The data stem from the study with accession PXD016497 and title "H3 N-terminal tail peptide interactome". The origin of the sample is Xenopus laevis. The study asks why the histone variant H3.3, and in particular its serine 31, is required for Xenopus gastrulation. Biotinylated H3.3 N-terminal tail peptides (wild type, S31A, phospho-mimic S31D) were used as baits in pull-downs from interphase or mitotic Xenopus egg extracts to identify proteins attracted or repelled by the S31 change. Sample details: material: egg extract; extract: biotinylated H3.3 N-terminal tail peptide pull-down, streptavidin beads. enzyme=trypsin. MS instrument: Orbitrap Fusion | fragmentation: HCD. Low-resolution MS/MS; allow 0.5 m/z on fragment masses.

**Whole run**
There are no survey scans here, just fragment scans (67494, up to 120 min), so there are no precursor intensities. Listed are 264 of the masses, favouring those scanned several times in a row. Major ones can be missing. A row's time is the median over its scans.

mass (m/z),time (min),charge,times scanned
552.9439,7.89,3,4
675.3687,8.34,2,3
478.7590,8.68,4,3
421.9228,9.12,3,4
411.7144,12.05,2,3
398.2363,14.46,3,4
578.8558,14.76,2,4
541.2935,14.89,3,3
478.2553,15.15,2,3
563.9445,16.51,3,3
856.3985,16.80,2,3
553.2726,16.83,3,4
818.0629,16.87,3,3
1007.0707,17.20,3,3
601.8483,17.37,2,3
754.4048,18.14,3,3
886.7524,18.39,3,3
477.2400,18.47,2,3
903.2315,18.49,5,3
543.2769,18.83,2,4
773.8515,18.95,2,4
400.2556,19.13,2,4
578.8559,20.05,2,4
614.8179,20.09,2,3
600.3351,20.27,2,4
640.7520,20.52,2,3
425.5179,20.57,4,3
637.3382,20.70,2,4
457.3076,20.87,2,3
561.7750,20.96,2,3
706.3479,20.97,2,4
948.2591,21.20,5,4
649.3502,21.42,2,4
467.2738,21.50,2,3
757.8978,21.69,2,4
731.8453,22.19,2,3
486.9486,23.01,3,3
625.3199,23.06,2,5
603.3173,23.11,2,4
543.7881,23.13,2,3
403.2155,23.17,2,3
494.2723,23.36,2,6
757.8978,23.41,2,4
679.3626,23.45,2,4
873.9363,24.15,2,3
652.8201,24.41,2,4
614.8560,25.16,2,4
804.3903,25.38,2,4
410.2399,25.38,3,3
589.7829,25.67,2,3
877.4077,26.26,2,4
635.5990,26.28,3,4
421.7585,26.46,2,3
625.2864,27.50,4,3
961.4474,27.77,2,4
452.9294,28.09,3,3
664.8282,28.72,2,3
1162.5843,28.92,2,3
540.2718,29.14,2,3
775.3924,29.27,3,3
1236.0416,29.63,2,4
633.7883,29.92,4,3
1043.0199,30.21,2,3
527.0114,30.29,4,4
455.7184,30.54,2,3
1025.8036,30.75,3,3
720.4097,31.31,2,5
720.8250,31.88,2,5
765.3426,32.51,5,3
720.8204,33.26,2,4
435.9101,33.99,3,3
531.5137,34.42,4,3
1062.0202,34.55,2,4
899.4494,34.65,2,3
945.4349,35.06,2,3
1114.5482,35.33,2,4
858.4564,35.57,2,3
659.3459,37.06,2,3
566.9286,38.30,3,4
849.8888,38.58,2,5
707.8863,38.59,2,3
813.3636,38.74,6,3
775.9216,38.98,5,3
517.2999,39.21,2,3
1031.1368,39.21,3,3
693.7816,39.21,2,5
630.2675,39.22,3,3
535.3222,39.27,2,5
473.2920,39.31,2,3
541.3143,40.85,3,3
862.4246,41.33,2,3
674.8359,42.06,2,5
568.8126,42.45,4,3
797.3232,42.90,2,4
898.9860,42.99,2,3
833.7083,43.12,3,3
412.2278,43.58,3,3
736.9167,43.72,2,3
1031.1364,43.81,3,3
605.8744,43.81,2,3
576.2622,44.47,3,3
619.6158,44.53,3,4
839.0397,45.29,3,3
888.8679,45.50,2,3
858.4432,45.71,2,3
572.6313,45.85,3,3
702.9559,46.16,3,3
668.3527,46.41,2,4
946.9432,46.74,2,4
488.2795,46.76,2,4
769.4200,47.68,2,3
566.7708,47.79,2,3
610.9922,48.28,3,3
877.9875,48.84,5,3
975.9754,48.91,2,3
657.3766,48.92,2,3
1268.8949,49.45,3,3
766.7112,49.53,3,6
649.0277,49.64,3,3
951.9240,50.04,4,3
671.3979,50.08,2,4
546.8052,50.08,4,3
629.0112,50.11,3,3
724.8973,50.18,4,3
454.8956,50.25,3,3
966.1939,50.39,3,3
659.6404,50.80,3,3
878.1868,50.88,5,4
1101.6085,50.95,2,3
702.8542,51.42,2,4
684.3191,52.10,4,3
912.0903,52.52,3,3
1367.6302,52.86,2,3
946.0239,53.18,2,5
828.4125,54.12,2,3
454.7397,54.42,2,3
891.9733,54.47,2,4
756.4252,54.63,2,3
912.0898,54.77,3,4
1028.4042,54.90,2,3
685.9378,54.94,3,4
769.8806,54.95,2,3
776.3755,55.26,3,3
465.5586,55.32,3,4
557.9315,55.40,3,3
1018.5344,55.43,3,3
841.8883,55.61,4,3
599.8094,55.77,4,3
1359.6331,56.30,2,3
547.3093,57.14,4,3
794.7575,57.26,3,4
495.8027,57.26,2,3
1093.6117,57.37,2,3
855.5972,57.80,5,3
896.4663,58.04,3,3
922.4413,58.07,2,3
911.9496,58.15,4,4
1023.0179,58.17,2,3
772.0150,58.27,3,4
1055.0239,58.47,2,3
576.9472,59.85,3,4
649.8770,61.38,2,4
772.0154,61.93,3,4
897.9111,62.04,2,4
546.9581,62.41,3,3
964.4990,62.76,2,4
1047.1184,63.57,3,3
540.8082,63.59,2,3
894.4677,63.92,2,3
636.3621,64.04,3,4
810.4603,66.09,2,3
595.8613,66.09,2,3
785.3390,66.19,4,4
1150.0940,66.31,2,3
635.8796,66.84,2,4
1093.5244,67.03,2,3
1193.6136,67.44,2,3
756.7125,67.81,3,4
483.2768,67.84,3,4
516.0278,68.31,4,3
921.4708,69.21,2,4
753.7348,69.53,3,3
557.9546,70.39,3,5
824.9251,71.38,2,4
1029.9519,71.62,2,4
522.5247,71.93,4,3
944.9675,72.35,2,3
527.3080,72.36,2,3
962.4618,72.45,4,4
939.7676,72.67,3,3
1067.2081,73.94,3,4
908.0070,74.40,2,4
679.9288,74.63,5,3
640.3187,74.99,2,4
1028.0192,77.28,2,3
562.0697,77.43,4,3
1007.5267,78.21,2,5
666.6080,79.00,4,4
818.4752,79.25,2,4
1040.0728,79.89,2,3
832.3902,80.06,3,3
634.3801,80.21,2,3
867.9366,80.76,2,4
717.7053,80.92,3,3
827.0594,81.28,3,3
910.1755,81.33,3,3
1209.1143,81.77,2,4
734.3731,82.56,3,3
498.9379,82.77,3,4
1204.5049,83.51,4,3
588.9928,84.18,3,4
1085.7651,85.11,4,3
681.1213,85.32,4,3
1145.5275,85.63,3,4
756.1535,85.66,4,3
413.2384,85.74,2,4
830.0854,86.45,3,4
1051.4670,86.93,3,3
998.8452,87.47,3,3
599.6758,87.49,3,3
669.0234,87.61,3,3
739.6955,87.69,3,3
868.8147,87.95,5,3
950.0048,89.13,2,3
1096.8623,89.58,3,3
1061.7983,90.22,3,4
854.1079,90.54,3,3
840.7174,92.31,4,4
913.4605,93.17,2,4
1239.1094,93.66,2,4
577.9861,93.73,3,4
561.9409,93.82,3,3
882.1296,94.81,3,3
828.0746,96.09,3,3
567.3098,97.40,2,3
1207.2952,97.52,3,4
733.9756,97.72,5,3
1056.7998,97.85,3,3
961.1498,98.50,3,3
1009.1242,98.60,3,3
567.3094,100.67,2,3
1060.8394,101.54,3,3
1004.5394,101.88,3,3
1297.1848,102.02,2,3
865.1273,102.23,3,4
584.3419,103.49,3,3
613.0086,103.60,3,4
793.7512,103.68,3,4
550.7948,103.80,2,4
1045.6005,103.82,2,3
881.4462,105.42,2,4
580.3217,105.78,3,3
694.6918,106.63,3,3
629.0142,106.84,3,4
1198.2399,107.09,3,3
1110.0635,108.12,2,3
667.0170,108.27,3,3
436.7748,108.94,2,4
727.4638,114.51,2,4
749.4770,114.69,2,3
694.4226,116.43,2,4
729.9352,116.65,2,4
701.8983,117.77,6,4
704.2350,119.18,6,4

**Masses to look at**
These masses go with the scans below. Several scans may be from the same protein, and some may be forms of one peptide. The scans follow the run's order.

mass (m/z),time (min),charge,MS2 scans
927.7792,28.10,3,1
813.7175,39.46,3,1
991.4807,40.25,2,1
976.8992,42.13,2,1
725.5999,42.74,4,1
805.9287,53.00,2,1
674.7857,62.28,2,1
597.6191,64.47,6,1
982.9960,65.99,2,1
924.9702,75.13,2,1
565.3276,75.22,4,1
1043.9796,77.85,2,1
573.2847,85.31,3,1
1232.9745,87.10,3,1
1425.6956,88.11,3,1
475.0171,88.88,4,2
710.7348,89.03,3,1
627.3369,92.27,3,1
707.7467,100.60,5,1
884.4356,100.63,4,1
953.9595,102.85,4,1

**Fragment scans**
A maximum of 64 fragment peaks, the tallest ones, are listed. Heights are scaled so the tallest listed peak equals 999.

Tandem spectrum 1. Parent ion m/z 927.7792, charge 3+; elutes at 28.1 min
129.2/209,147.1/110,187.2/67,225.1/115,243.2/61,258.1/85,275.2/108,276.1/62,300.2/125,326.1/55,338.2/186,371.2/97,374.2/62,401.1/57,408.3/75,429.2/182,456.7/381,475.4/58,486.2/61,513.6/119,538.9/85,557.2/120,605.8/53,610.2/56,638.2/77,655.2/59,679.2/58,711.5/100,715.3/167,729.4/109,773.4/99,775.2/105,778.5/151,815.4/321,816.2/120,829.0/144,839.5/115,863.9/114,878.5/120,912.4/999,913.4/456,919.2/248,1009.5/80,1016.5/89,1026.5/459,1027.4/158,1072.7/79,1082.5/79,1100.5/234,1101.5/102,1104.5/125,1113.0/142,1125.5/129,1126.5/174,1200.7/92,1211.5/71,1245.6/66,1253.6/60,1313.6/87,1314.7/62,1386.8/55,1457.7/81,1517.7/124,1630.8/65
Proposed peptide: ADLEQPTTKDQDDAQVNPPSQEVQK
Confidence: confident, 99%
From: Condensin complex subunit 1 (ncapd2.S, A0A1L8FDW9)
Peak annotations: 147.1 [y1]; 187.2 [b2]; 258.1 [y2-NH3]; 275.2 [y2]; 300.2 [b3]; 374.2 [y3]; 401.1 [a4]; 408.3 [y7 2+]; 429.2 [b4]; 456.7 [y8 2+]; 486.2 [y4-NH3]; 513.6 [y9 2+]; 557.2 [b5]; 711.5 [y13-H2O 2+]; 729.4 [b13 2+]; 815.4 [y7]; 816.2 [y7 M+1]; 829.0 [b15 2+]; 878.5 [b16 2+]; 912.4 [y8]; 913.4 [y8 M+1]; 1009.5 [y9-NH3]; 1026.5 [y9]; 1027.4 [y9 M+1]; 1082.5 [b10-NH3]; 1104.5 [y20-NH3 2+ or y20-H2O 2+]; 1113.0 [y20 2+]; 1125.5 [y10]; 1253.6 [y11]; 1457.7 [b13]

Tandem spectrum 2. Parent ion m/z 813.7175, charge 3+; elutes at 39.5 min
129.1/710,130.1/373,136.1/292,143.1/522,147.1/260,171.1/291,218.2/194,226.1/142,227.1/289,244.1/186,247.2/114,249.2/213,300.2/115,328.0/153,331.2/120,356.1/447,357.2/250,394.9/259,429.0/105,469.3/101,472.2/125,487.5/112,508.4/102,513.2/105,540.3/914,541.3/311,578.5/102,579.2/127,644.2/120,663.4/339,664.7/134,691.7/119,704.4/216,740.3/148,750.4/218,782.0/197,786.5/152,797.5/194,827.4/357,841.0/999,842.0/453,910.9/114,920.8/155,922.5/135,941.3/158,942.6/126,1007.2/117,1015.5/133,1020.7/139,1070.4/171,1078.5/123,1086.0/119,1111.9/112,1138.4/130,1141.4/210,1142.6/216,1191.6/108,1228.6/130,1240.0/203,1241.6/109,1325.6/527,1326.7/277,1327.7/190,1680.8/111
Proposed peptide: GLENMDVPEEPSAESDAQPPKAK
Confidence: confident, 99%
From: Condensin complex subunit 1 (ncapd2.S, A0A1L8FDW9)
Peak annotations: 129.1 [y1-H2O]; 143.1 [a2]; 147.1 [y1]; 171.1 [b2]; 218.2 [y2]; 300.2 [b3]; 540.3 [y5]; 541.3 [y5 M+1]; 663.4 [y13 2+]; 841.0 [y16 2+]; 941.3 [y9 or b18-H2O 2+]; 1070.4 [y10]; 1111.9 [b21 2+]; 1138.4 [b22-NH3 2+ or b22-H2O 2+]; 1141.4 [y11]; 1191.6 [y22 2+]; 1228.6 [y12]; 1325.6 [y13]; 1326.7 [y13 M+1]; 1680.8 [y16]

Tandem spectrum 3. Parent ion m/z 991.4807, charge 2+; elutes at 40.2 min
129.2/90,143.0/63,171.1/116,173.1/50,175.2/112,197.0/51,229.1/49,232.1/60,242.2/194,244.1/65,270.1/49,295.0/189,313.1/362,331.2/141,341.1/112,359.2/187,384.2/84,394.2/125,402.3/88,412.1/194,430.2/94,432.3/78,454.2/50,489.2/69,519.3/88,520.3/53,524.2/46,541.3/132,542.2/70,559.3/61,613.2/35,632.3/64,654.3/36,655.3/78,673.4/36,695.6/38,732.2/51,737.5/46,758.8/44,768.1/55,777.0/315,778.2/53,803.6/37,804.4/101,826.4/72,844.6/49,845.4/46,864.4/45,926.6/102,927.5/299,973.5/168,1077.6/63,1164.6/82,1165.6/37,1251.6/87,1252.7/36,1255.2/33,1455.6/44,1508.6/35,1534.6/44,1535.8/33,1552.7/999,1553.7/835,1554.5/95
Proposed peptide: AASTVPCTSSTGDTTITGVGR
Confidence: fairly confident, 95%
From: calcium/calmodulin-dependent protein kinase (XELAEV_18037152mg, A0A974CBL3)
Peak annotations: 143.0 [b2]; 175.2 [y1]; 232.1 [y2]; 313.1 [b4-H2O or y3-H2O]; 331.2 [b4 or y3]; 402.3 [a5]; 412.1 [b5-H2O]; 430.2 [b5]; 613.2 [b7-NH3]; 777.0 [y16 2+]; 804.4 [y8]; 826.4 [y17 2+]; 1077.6 [y11]; 1164.6 [y12]; 1165.6 [y12 M+1]; 1251.6 [y13]; 1252.7 [y13 M+1]; 1455.6 [y15]; 1534.6 [y16-H2O]; 1552.7 [y16]; 1553.7 [y16 M+1]

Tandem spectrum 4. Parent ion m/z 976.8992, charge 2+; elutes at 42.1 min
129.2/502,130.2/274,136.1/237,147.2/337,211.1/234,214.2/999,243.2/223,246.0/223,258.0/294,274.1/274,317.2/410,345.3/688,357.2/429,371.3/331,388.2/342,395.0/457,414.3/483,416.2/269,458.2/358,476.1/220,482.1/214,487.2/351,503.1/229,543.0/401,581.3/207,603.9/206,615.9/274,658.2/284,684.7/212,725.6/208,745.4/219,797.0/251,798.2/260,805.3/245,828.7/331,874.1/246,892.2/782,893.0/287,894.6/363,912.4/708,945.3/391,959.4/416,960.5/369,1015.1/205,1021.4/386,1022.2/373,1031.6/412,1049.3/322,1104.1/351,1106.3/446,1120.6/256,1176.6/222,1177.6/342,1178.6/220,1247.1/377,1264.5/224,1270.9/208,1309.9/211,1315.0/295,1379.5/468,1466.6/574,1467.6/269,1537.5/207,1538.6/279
Proposed peptide: VNMAASDSGVESFDEGNSH
Confidence: confident, 99%
From: Epidermal growth factor receptor kinase substrate 8 (eps8.S, A0A1L8GQ78)
Peak annotations: 214.2 [b2]; 243.2 [y2]; 317.2 [a3]; 345.3 [b3]; 357.2 [y3]; 388.2 [a4]; 414.3 [y4]; 416.2 [b4]; 487.2 [b5]; 543.0 [y5]; 658.2 [y6]; 805.3 [y7]; 892.2 [y8]; 1021.4 [y9]; 1120.6 [y10]; 1177.6 [y11]; 1178.6 [y11 M+1]; 1264.5 [y12]; 1379.5 [y13]; 1466.6 [y14]; 1467.6 [y14 M+1]; 1537.5 [y15]

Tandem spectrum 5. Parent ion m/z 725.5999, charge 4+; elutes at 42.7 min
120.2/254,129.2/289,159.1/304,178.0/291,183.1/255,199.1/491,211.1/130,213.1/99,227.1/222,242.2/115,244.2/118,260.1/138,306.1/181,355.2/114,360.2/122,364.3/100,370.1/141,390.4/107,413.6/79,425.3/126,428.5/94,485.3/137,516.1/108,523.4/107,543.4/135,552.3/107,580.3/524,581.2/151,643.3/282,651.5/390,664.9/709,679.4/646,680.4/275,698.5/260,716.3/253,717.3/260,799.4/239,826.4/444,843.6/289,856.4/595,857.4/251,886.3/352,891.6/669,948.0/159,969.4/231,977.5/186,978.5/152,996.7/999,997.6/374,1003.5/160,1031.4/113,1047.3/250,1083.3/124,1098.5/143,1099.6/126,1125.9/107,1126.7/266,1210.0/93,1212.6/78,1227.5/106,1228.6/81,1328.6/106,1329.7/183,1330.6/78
Proposed peptide: ILQQESKEEEDIETEEIESSQHLR
Confidence: confident, 99%
From: Condensin complex subunit 1 (ncapd2.S, A0A1L8FDW9)
Peak annotations: 199.1 [a2]; 213.1 [y3 2+]; 227.1 [b2]; 355.2 [b3]; 364.3 [y6 2+]; 425.3 [y3]; 485.3 [y8 2+]; 543.4 [b9 2+]; 664.9 [y11 2+]; 843.6 [y14 2+]; 856.4 [y7]; 857.4 [y7 M+1]; 969.4 [y8]; 1098.5 [y9]; 1099.6 [y9 M+1]; 1227.5 [y10]; 1228.6 [y10 M+1]; 1328.6 [y11]; 1329.7 [b11]; 1330.6 [b11 M+1]

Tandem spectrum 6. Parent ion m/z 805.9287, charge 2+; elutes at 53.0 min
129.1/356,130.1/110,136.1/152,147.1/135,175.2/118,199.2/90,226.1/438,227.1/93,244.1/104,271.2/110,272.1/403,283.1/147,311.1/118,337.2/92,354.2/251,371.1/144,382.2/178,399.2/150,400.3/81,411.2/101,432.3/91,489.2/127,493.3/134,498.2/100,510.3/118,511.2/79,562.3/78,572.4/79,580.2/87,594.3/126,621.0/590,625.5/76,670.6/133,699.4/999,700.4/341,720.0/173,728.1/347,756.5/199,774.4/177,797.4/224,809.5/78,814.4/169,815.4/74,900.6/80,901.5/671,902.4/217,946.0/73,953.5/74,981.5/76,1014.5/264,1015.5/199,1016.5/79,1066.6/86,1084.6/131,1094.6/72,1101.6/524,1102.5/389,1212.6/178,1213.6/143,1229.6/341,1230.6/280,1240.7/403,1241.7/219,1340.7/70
Proposed peptide: VGPQQSISDPLGSGLR
Confidence: confident, 99%
From: MGC78967 protein (rab2b.S, Q6GR63)
Peak annotations: 129.1 [a2]; 175.2 [y1]; 226.1 [a3]; 271.2 [y2-NH3]; 354.2 [a4]; 382.2 [b4]; 432.3 [y4]; 489.2 [y5]; 493.3 [b5-NH3]; 510.3 [b5]; 580.2 [b6-NH3]; 699.4 [y7]; 700.4 [y7 M+1]; 728.1 [y14 2+]; 756.5 [y15 2+]; 814.4 [y8]; 815.4 [y8 M+1]; 901.5 [y9]; 902.4 [y9 M+1]; 981.5 [a10]; 1014.5 [y10]; 1015.5 [y10 M+1]; 1084.6 [y11-NH3]; 1094.6 [a11]; 1101.6 [y11]; 1102.5 [y11 M+1]; 1212.6 [y12-NH3]; 1213.6 [y12-NH3 M+1]; 1229.6 [y12]; 1230.6 [y12 M+1]; 1340.7 [y13-NH3]

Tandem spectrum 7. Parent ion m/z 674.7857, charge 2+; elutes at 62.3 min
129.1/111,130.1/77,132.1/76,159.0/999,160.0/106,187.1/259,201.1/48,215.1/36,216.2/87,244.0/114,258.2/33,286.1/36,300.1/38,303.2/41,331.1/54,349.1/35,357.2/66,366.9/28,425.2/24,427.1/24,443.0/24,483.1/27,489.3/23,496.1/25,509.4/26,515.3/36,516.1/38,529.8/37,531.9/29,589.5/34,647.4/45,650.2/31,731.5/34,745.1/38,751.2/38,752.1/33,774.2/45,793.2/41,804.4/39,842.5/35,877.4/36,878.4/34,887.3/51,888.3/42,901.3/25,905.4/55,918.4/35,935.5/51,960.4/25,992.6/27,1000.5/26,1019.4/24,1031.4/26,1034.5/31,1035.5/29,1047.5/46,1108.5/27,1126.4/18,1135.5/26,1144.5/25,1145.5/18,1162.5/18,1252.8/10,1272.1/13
Proposed peptide: unidentified

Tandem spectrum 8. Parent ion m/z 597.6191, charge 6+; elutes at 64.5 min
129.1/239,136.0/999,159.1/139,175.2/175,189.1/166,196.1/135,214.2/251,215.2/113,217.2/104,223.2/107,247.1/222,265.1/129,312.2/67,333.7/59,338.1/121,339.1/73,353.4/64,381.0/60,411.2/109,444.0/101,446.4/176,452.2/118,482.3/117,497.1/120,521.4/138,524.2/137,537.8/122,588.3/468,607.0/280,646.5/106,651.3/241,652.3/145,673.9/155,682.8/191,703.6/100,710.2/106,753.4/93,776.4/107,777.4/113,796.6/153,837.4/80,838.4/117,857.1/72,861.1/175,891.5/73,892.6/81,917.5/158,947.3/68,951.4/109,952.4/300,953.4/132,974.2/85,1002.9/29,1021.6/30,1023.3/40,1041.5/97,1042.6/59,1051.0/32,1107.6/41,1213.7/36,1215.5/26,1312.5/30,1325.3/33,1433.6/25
Proposed peptide: EYYSEADASHCIHQILESVNHIHQHDIVHR
Confidence: confident, 99%
From: calcium/calmodulin-dependent protein kinase (XELAEV_18037152mg, A0A974CBL3)
Peak annotations: 136.0 [imm. Y]; 175.2 [y1]; 265.1 [a2]; 312.2 [y2]; 411.2 [y3]; 521.4 [y8 2+]; 524.2 [y4]; 646.5 [y10 2+]; 703.6 [y11 2+]; 776.4 [y6]; 796.6 [y13 2+]; 861.1 [y14 2+]; 917.5 [y15 2+]; 974.2 [y16 2+]; 1041.5 [y8]; 1042.6 [y8 M+1]

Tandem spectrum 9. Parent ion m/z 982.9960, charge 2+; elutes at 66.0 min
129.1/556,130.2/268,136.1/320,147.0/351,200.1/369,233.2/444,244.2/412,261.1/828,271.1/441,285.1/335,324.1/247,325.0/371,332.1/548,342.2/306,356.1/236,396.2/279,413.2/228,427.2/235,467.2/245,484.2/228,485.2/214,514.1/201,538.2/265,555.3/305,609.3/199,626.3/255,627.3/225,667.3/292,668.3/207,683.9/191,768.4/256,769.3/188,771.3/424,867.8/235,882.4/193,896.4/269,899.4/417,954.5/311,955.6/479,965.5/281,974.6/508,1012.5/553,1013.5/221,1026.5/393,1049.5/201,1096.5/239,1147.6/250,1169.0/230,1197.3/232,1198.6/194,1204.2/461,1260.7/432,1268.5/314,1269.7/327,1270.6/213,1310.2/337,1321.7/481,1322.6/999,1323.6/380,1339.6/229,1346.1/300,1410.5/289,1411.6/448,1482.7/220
Proposed peptide: QAAAAAAAAATAAWTGTNFTK
Confidence: confident, 99%
From: Zinc finger RNA-binding protein (zfr, Q6GPM1)
Peak annotations: 129.1 [y1-H2O]; 147.0 [y1]; 200.1 [b2]; 271.1 [b3]; 324.1 [b4-H2O]; 325.0 [b4-NH3]; 342.2 [b4]; 396.2 [b5-NH3]; 413.2 [b5]; 467.2 [b6-NH3]; 484.2 [b6]; 538.2 [b7-NH3]; 555.3 [b7]; 609.3 [b8-NH3]; 626.3 [b8]; 667.3 [y6]; 768.4 [y7 or b10]; 954.5 [y8]; 1096.5 [y10]; 1197.3 [y11 or b14]; 1268.5 [y12]; 1339.6 [y13]; 1410.5 [y14]

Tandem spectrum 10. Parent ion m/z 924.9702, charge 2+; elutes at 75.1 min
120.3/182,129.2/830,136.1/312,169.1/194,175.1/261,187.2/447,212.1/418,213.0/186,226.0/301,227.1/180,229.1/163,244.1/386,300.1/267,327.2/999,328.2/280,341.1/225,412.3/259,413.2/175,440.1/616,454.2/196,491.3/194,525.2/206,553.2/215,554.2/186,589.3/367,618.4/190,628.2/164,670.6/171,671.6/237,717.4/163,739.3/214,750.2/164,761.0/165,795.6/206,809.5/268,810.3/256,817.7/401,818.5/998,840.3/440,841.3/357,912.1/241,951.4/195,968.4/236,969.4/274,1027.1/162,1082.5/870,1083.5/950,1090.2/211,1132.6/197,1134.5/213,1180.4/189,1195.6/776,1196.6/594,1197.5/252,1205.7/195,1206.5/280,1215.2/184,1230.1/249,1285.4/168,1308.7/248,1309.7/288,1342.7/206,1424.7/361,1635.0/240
Proposed peptide: TIPNDILNQTNTAFMR
Confidence: confident, 99%
From: Sulfotransferase (MGC85017, Q5EAW0)
Peak annotations: 120.3 [imm. F]; 175.1 [y1]; 187.2 [a2]; 739.3 [y6]; 750.2 [b7-NH3]; 817.7 [y14 2+]; 840.3 [y7]; 951.4 [y8-NH3]; 968.4 [y8]; 1082.5 [y9]; 1195.6 [y10]; 1196.6 [y10 M+1]; 1206.5 [b11-H2O]; 1308.7 [y11]; 1635.0 [y14]

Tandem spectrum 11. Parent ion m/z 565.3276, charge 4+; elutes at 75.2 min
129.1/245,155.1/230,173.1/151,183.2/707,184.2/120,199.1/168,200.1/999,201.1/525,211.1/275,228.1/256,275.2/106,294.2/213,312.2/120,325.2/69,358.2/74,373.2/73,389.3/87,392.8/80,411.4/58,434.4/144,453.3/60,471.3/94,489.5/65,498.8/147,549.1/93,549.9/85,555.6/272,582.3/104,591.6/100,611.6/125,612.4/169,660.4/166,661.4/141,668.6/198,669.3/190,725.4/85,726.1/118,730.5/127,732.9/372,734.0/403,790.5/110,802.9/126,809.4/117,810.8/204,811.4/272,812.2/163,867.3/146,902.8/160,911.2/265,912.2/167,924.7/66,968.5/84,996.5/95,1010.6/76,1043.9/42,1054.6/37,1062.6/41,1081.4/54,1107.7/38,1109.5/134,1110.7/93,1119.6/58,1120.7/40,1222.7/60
Proposed peptide: NLPLTVGNLNLLEHEVLNKK
Confidence: confident, 99%
From: DNA polymerase alpha subunit B (pola2.L, Q6DCZ1)
Peak annotations: 129.1 [y1-H2O]; 200.1 [a2]; 211.1 [b2-NH3]; 228.1 [b2]; 275.2 [y2]; 325.2 [b3]; 389.3 [y3]; 434.4 [y7 2+]; 498.8 [y8 2+]; 555.6 [y9 2+]; 725.4 [y12 2+]; 730.5 [y6]; 809.4 [b8]; 811.4 [y14 2+]; 867.3 [y7]; 911.2 [y16 2+]; 996.5 [y8]; 1109.5 [y9]; 1110.7 [y9 M+1]; 1222.7 [y10]

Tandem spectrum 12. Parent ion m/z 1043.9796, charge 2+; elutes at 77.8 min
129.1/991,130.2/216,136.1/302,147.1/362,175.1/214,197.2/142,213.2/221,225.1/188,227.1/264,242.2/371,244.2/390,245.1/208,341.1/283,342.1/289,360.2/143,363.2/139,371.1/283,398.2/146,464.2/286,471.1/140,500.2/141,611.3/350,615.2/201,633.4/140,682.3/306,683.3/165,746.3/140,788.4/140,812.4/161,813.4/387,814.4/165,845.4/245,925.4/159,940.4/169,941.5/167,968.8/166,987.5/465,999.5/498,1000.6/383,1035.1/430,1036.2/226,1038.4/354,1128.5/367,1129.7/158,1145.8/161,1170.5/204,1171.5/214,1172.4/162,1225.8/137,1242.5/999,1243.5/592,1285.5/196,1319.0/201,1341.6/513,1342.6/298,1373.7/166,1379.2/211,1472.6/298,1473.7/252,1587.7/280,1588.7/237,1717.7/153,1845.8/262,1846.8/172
Proposed peptide: LKEEDMVNEWMAFSTTR
Confidence: confident, 99%
From: DNA polymerase alpha subunit B (pola2.L, Q6DCZ1)
Peak annotations: 175.1 [y1]; 225.1 [b2-NH3]; 242.2 [b2]; 360.2 [y3-NH3]; 371.1 [b3]; 464.2 [y4]; 500.2 [b4 or y8 2+]; 611.3 [y5]; 615.2 [b5]; 682.3 [y6]; 683.3 [y6 M+1]; 746.3 [b6]; 812.4 [b13 2+]; 813.4 [y7]; 814.4 [y7 M+1]; 845.4 [b7]; 987.5 [y16 2+]; 999.5 [y8]; 1000.6 [y8 M+1]; 1035.1 [p-H2O 2+]; 1128.5 [y9]; 1129.7 [y9 M+1]; 1242.5 [y10]; 1243.5 [y10 M+1]; 1341.6 [y11]; 1342.6 [y11 M+1]; 1472.6 [y12]; 1473.7 [y12 M+1]; 1587.7 [y13]; 1588.7 [y13 M+1]; 1845.8 [y15]; 1846.8 [y15 M+1]

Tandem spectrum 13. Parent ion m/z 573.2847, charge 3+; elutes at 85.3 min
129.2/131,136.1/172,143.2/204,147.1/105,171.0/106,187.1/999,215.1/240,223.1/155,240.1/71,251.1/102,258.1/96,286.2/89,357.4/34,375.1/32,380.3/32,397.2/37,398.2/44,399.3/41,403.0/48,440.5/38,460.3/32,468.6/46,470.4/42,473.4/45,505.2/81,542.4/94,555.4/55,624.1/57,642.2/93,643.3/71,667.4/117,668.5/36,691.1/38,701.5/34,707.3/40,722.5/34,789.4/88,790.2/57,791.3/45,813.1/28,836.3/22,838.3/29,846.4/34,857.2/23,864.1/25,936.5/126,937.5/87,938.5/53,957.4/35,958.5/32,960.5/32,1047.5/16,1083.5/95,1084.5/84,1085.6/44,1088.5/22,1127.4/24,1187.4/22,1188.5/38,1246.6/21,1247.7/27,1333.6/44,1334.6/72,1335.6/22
Proposed peptide: DVAVSYFFFHQMVK
Confidence: confident, 99%
From: Sulfotransferase (MGC85017, Q5EAW0)
Peak annotations: 136.1 [imm. Y]; 147.1 [y1]; 187.1 [a2]; 215.1 [b2]; 258.1 [a3]; 286.2 [b3]; 505.2 [y4]; 542.4 [y8 2+]; 642.2 [y5]; 667.4 [y10 2+]; 789.4 [y6]; 790.2 [y6 M+1]; 936.5 [y7]; 937.5 [y7 M+1]; 1083.5 [y8]; 1246.6 [y9]; 1333.6 [y10]

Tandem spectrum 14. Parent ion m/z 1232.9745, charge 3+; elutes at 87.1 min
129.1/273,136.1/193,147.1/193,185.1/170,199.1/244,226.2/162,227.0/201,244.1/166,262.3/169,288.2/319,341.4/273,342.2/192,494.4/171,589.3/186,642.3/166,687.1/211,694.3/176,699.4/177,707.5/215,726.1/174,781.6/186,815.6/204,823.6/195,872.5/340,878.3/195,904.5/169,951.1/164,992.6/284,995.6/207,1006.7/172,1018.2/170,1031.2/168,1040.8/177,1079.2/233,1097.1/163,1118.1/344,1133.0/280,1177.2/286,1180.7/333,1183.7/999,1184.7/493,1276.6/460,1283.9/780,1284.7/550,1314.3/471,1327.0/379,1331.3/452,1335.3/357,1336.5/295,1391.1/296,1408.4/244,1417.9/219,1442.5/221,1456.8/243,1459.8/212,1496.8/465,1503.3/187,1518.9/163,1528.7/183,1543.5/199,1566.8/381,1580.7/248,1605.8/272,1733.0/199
Proposed peptide: YSSILDIARLYSNDIHAM[Oxidation]ANTFGIEAALRVVEK
Confidence: doubtful, 35%
From: DNA-directed RNA polymerase subunit (XELAEV_18005008mg, A0A974DXR2), if the peptide is right
Peak annotations: 129.1 [y1-H2O]; 136.1 [imm. Y]; 147.1 [y1]; 226.2 [b4 2+]; 589.3 [y16 3+]; 694.3 [b18 3+]; 1040.8 [b18 2+]; 1133.0 [b20 2+]; 1183.7 [b21 2+]; 1276.6 [b23-H2O 2+]; 1417.9 [y25 2+]; 1442.5 [b26 2+]; 1496.8 [b13]

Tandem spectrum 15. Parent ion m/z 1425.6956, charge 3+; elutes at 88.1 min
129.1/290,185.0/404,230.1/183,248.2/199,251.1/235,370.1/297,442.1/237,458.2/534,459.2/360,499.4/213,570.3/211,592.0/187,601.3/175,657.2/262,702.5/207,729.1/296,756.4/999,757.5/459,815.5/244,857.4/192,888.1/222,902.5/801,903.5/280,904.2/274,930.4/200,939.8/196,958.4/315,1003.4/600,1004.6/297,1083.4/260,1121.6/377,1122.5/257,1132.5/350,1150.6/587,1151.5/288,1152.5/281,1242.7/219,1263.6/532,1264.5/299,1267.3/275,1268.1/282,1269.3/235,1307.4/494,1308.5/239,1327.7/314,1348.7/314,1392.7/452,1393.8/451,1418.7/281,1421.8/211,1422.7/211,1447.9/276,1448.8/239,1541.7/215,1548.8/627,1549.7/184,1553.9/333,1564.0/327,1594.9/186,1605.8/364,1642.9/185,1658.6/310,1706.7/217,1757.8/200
Proposed peptide: TNRGEVVTTYGELQGTTWNGGSGSNTNVELFTSLDEPLTK picked at isotope +2
Confidence: fairly confident, 90%
Runners-up: TNRGEVVTTYGELQGTTWN[Deamidated]GGSGSNTNVELFTSLDEPLTK picked at isotope +1 [doubtful, 10%]
From: DNA polymerase alpha subunit B (pola2.L, Q6DCZ1)
Peak annotations (first sequence): 129.1 [y1-H2O]; 230.1 [y2-H2O or y4 2+]; 248.2 [y2]; 458.2 [y4]; 570.3 [y5-NH3]; 657.2 [b6]; 702.5 [y6]; 756.4 [b7]; 757.5 [b7 M+1]; 815.5 [y7]; 857.4 [b8]; 902.5 [y8]; 903.5 [y8 M+1]; 958.4 [b9]; 1003.4 [y9]; 1004.6 [y9 M+1]; 1083.4 [b20 2+ or y21 2+]; 1121.6 [b10]; 1122.5 [b10 M+1]; 1150.6 [y10]; 1151.5 [y10 M+1]; 1263.6 [y11]; 1264.5 [y11 M+1]; 1307.4 [b12]; 1308.5 [b12 M+1]; 1392.7 [y12]; 1393.8 [y12 M+1]; 1605.8 [y14]; 1658.6 [y31 2+]; 1706.7 [b16 or y15]

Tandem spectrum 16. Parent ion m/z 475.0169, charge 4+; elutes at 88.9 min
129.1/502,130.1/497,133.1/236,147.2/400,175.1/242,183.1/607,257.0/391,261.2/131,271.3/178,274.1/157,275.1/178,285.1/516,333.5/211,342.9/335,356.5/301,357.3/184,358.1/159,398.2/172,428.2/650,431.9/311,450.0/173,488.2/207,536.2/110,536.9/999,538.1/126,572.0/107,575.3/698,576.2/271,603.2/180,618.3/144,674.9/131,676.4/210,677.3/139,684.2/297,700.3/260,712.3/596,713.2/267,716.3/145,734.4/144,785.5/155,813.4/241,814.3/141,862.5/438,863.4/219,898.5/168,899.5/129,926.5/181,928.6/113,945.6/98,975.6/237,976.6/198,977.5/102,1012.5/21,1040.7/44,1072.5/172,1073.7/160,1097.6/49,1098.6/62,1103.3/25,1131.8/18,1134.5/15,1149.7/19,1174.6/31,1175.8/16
Proposed peptide: [Acetyl]-TFHFHIPLAFRDLLK
Confidence: confident, 99%
From: Condensin complex subunit 1 (ncapd2.S, A0A1L8FDW9)
Peak annotations: 129.1 [y1-H2O]; 147.2 [y1]; 356.5 [b5 2+]; 428.2 [b3]; 431.9 [y7 2+]; 488.2 [y4 or y8 2+]; 536.9 [y9 2+]; 575.3 [b4]; 576.2 [b4 M+1]; 618.3 [b10-H2O 2+]; 712.3 [b5]; 713.2 [b5 M+1]; 862.5 [y7]; 863.4 [y7 M+1]; 975.6 [y8]; 1072.5 [y9]

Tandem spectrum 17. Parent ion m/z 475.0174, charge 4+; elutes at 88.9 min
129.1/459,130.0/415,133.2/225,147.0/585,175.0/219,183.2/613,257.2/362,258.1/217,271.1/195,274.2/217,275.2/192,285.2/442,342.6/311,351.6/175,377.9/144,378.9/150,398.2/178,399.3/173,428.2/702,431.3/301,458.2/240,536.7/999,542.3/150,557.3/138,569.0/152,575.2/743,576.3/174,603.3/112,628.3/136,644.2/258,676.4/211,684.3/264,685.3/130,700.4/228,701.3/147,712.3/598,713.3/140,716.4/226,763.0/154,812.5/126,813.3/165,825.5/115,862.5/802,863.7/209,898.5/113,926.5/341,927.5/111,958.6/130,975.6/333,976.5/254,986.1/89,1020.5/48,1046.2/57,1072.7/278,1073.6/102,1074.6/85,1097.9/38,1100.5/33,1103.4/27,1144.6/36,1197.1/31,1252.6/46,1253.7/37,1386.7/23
The same precursor as scan 16 and at about the same time. The peaks in common include scan 16's b3, b4, b5, y1, y7, y8, y9 and y9 2+.
Proposed peptide: [Acetyl]-TFHFHIPLAFRDLLK
Confidence: confident, 99%
From: Condensin complex subunit 1 (ncapd2.S, A0A1L8FDW9)
Peak annotations: 129.1 [y1-H2O]; 147.0 [y1]; 428.2 [b3]; 536.7 [y9 2+]; 557.3 [b4-H2O]; 575.2 [b4]; 576.3 [b4 M+1]; 684.3 [a5]; 712.3 [b5]; 713.3 [b5 M+1]; 763.0 [b12 2+]; 825.5 [b6]; 862.5 [y7]; 863.7 [y7 M+1]; 958.6 [y8-NH3]; 975.6 [y8]; 976.5 [y8 M+1]; 1072.7 [y9]; 1073.6 [y9 M+1]

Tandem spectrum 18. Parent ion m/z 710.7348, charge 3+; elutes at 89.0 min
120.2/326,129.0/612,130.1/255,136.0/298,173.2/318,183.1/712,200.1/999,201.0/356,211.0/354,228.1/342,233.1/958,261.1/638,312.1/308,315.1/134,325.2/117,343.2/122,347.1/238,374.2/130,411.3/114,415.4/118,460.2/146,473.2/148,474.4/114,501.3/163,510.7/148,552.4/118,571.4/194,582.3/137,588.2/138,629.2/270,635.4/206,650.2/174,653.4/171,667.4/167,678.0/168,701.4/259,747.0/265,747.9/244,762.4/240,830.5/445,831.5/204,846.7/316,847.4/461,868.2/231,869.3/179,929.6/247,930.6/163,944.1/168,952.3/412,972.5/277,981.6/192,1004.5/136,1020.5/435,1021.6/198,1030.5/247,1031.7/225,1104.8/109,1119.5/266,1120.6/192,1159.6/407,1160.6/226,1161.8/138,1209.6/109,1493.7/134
Relative to scan 11, the neutral mass is about 128.10 Da lighter. Shared peaks include scan 11's b2 and b3. Moved by the same mass, divided by the ion's charge: scan 11's y3 to 261.1 (y2 here), y9 to 981.6 (y8 here), y14 2+ to 747.0 (y13 2+ here), y16 2+ to 847.4 (y15 2+ here).
Proposed peptide: NLPLTVGNLNLLEHEVLNK
Confidence: confident, 99%
From: DNA polymerase alpha subunit B (pola2.L, Q6DCZ1)
Peak annotations: 129.0 [y1-H2O]; 200.1 [a2]; 228.1 [b2]; 261.1 [y2]; 325.2 [b3]; 374.2 [y3]; 473.2 [y4]; 635.4 [y17 3+]; 747.0 [y13 2+]; 847.4 [y15 2+]; 952.3 [y17 2+]; 981.6 [y8]

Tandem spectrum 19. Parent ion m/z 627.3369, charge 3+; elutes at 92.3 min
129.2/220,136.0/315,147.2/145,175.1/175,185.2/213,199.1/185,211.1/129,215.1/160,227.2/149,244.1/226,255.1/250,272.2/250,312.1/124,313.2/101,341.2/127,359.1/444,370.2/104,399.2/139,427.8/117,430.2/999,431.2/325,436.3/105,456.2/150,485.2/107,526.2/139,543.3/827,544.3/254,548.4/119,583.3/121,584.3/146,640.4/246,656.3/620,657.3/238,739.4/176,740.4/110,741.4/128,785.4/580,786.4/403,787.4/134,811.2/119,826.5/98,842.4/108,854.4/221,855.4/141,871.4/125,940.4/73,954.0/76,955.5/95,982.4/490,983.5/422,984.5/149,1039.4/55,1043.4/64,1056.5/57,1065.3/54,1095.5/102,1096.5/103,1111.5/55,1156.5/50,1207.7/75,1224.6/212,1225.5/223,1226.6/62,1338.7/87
Proposed peptide: IPGMPSGVDQLELLASPR
Confidence: confident, 98%
From: Sulfotransferase (MGC85017, Q5EAW0)
Peak annotations: 175.1 [y1]; 211.1 [b2]; 255.1 [y2-NH3]; 272.2 [y2]; 341.2 [y3-H2O]; 359.1 [y3]; 399.2 [b4]; 427.8 [b9 2+]; 430.2 [y4]; 431.2 [y4 M+1]; 526.2 [y5-NH3]; 543.3 [y5]; 544.3 [y5 M+1]; 548.4 [b11 2+]; 583.3 [b6]; 640.4 [b7 or y12-H2O 2+]; 656.3 [y6]; 657.3 [y6 M+1]; 739.4 [b8]; 740.4 [b8 M+1]; 741.4 [y14 2+]; 785.4 [y7]; 854.4 [b9]; 855.4 [b9 M+1]; 982.4 [b10]; 1095.5 [b11]; 1207.7 [b12-NH3]; 1224.6 [b12]

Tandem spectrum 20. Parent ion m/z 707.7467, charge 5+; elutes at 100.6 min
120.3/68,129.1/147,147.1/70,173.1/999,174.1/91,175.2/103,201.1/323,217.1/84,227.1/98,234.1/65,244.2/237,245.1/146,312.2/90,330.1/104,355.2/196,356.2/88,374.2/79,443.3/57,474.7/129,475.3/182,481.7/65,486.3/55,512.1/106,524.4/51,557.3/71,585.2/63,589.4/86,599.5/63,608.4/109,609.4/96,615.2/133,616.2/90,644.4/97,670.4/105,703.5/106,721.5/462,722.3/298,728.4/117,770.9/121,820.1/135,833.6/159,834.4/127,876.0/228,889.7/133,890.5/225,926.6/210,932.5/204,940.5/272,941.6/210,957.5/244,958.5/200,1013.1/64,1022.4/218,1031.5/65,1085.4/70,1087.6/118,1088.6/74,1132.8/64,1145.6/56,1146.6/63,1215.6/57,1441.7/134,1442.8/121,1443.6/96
Proposed peptide: SIAEELKVFDVNFEDEEVPEKMVELCTVHR
Confidence: confident, 99%
From: DNA polymerase alpha subunit B (pola2.L, Q6DCZ1)
Peak annotations: 120.3 [imm. F]; 173.1 [a2]; 175.2 [y1]; 201.1 [b2]; 244.2 [a3]; 312.2 [y2]; 512.1 [y4 or b5-H2O]; 608.4 [y10 2+]; 615.2 [y5]; 721.5 [y12 2+]; 728.4 [y6]; 770.9 [y13 2+]; 957.5 [y16 2+]; 1013.1 [y17-H2O 2+]; 1022.4 [y17 2+]; 1087.6 [y9]; 1088.6 [y9 M+1]; 1215.6 [y10]; 1441.7 [y12]; 1442.8 [y12 M+1]

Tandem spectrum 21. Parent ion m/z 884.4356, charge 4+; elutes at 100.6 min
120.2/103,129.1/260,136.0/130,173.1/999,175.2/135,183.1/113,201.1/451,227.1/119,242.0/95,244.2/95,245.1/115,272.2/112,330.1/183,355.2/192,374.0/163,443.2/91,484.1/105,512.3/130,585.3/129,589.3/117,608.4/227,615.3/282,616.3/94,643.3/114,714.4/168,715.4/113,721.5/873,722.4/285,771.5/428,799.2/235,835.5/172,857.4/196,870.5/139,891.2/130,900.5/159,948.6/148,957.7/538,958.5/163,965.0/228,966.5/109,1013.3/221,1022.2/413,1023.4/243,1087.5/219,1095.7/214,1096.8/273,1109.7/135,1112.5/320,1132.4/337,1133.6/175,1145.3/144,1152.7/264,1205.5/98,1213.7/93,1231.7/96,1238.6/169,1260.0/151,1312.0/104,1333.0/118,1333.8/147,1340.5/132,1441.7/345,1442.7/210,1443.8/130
The same neutral mass as scan 20, at another charge and at about the same time. Recurring here: scan 20's y1, y5, y9, y10 2+, y12, y12 2+, y16 2+ and y17 2+.
Proposed peptide: SIAEELKVFDVNFEDEEVPEKMVELCTVHR
Confidence: confident, 99%
From: DNA polymerase alpha subunit B (pola2.L, Q6DCZ1)
Peak annotations: 120.2 [imm. F]; 173.1 [a2]; 175.2 [y1]; 183.1 [b2-H2O]; 201.1 [b2]; 244.2 [a3]; 272.2 [b3]; 512.3 [y4]; 608.4 [y10 2+]; 615.3 [y5]; 616.3 [y5 M+1]; 643.3 [b6]; 721.5 [y12 2+]; 771.5 [b7]; 835.5 [y14 2+]; 857.4 [y7]; 870.5 [b8]; 948.6 [y16-H2O 2+]; 957.7 [y16 2+]; 965.0 [y24 3+]; 1022.2 [y17 2+]; 1087.5 [y9]; 1095.7 [y18 2+]; 1112.5 [y28 3+]; 1132.4 [b10]; 1133.6 [b10 M+1]; 1152.7 [y19 2+]; 1213.7 [b11-H2O]; 1231.7 [b11]; 1260.0 [y21 2+]; 1441.7 [y12]; 1442.7 [y12 M+1]

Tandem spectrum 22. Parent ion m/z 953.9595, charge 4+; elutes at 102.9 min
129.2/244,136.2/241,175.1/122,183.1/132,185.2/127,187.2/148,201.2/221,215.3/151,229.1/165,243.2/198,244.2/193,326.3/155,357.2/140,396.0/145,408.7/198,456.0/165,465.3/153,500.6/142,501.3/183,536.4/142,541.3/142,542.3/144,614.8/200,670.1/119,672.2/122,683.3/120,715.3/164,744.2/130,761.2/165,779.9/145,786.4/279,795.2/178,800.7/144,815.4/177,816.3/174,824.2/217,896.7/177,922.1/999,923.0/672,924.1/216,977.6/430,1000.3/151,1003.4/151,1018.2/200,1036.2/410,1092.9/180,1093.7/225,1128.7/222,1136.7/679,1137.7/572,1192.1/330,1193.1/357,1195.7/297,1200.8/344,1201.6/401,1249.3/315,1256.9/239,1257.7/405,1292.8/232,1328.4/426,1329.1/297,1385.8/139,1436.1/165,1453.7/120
Proposed peptide: IDPMSEAAQTLAALQSDVQPVGHDYVEEVRNDEGK picked at isotope +1
Confidence: leaning, 80%
Runners-up: IDPMSEAAQTLAALQSDVQPVGHDYVEEVRN[Deamidated]DEGK [doubtful, 10%]
From: Zinc finger RNA-binding protein (zfr, Q6GPM1)
Peak annotations (first sequence): 129.2 [y1-H2O]; 136.2 [imm. Y]; 187.2 [y2-NH3]; 201.2 [a2]; 229.1 [b2]; 326.3 [b3]; 744.2 [b7]; 815.4 [b8]; 824.2 [y14 2+]; 1092.9 [y19 2+]; 1136.7 [y20 2+]; 1200.8 [y21 2+]; 1292.8 [y23 2+]; 1328.4 [y24 2+]

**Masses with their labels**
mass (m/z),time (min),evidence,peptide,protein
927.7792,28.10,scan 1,ADLEQPTTKDQDDAQVNPPSQEVQK,ncapd2.S
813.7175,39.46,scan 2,GLENMDVPEEPSAESDAQPPKAK,ncapd2.S
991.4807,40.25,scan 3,AASTVPCTSSTGDTTITGVGR,calcium/calmodulin-dependent protein kinase (A0A974CBL3)
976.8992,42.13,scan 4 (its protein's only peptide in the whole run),VNMAASDSGVESFDEGNSH,eps8.S (rests on one peptide)
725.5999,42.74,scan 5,ILQQESKEEEDIETEEIESSQHLR,ncapd2.S
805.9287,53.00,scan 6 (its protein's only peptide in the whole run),VGPQQSISDPLGSGLR,rab2b.S (rests on one peptide)
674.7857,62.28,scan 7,unassigned,-
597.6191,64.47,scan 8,EYYSEADASHCIHQILESVNHIHQHDIVHR,calcium/calmodulin-dependent protein kinase (A0A974CBL3)
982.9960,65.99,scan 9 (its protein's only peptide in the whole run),QAAAAAAAAATAAWTGTNFTK,zfr (rests on one peptide)
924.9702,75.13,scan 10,TIPNDILNQTNTAFMR,Sulfotransferase (Q5EAW0)
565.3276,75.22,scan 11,NLPLTVGNLNLLEHEVLNKK,pola2.L
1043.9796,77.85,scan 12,LKEEDMVNEWMAFSTTR,pola2.L
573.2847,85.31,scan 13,DVAVSYFFFHQMVK,Sulfotransferase (Q5EAW0)
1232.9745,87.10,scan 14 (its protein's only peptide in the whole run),YSSILDIARLYSNDIHAM[Oxidation]ANTFGIEAALRVVEK (only a guess),"DNA-directed RNA polymerase subunit (A0A974DXR2), if the peptide is right (rests on one peptide)"
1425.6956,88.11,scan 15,TNRGEVVTTYGELQGTTWNGGSGSNTNVELFTSLDEPLTK picked at isotope +2,pola2.L
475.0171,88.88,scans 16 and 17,[Acetyl]-TFHFHIPLAFRDLLK,ncapd2.S
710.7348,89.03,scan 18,NLPLTVGNLNLLEHEVLNK,pola2.L
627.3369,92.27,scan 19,IPGMPSGVDQLELLASPR,Sulfotransferase (Q5EAW0)
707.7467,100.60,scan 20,SIAEELKVFDVNFEDEEVPEKMVELCTVHR,pola2.L
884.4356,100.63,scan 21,SIAEELKVFDVNFEDEEVPEKMVELCTVHR,pola2.L
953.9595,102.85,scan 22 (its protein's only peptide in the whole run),IDPMSEAAQTLAALQSDVQPVGHDYVEEVRNDEGK picked at isotope +1 (uncertain),zfr (rests on one peptide)

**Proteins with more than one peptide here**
- Scans 1, 2, 5, 16 and 17: 4 peptides of Condensin complex subunit 1 (ncapd2.S, A0A1L8FDW9). These scans cover residues 2-16, 488-511, 566-590 and 1267-1289 of its 1358 residues.
- Scans 3 and 8: 2 peptides of calcium/calmodulin-dependent protein kinase (XELAEV_18037152mg, A0A974CBL3). These scans cover residues 204-233 and 422-442 of its 662 residues.
- Scans 9 and 22: 2 peptides of Zinc finger RNA-binding protein (zfr, Q6GPM1). These scans cover residues 281-301 and 524-558 of its 1054 residues.
- Scans 10, 13 and 19: 3 peptides of Sulfotransferase (MGC85017, Q5EAW0). These scans cover residues 94-111, 142-155 and 250-265 of its 303 residues.
- Scans 11, 12, 15, 18, 20 and 21: 5 peptides of DNA polymerase alpha subunit B (pola2.L, Q6DCZ1). These scans cover residues 7-73 and 165-204 of its 598 residues.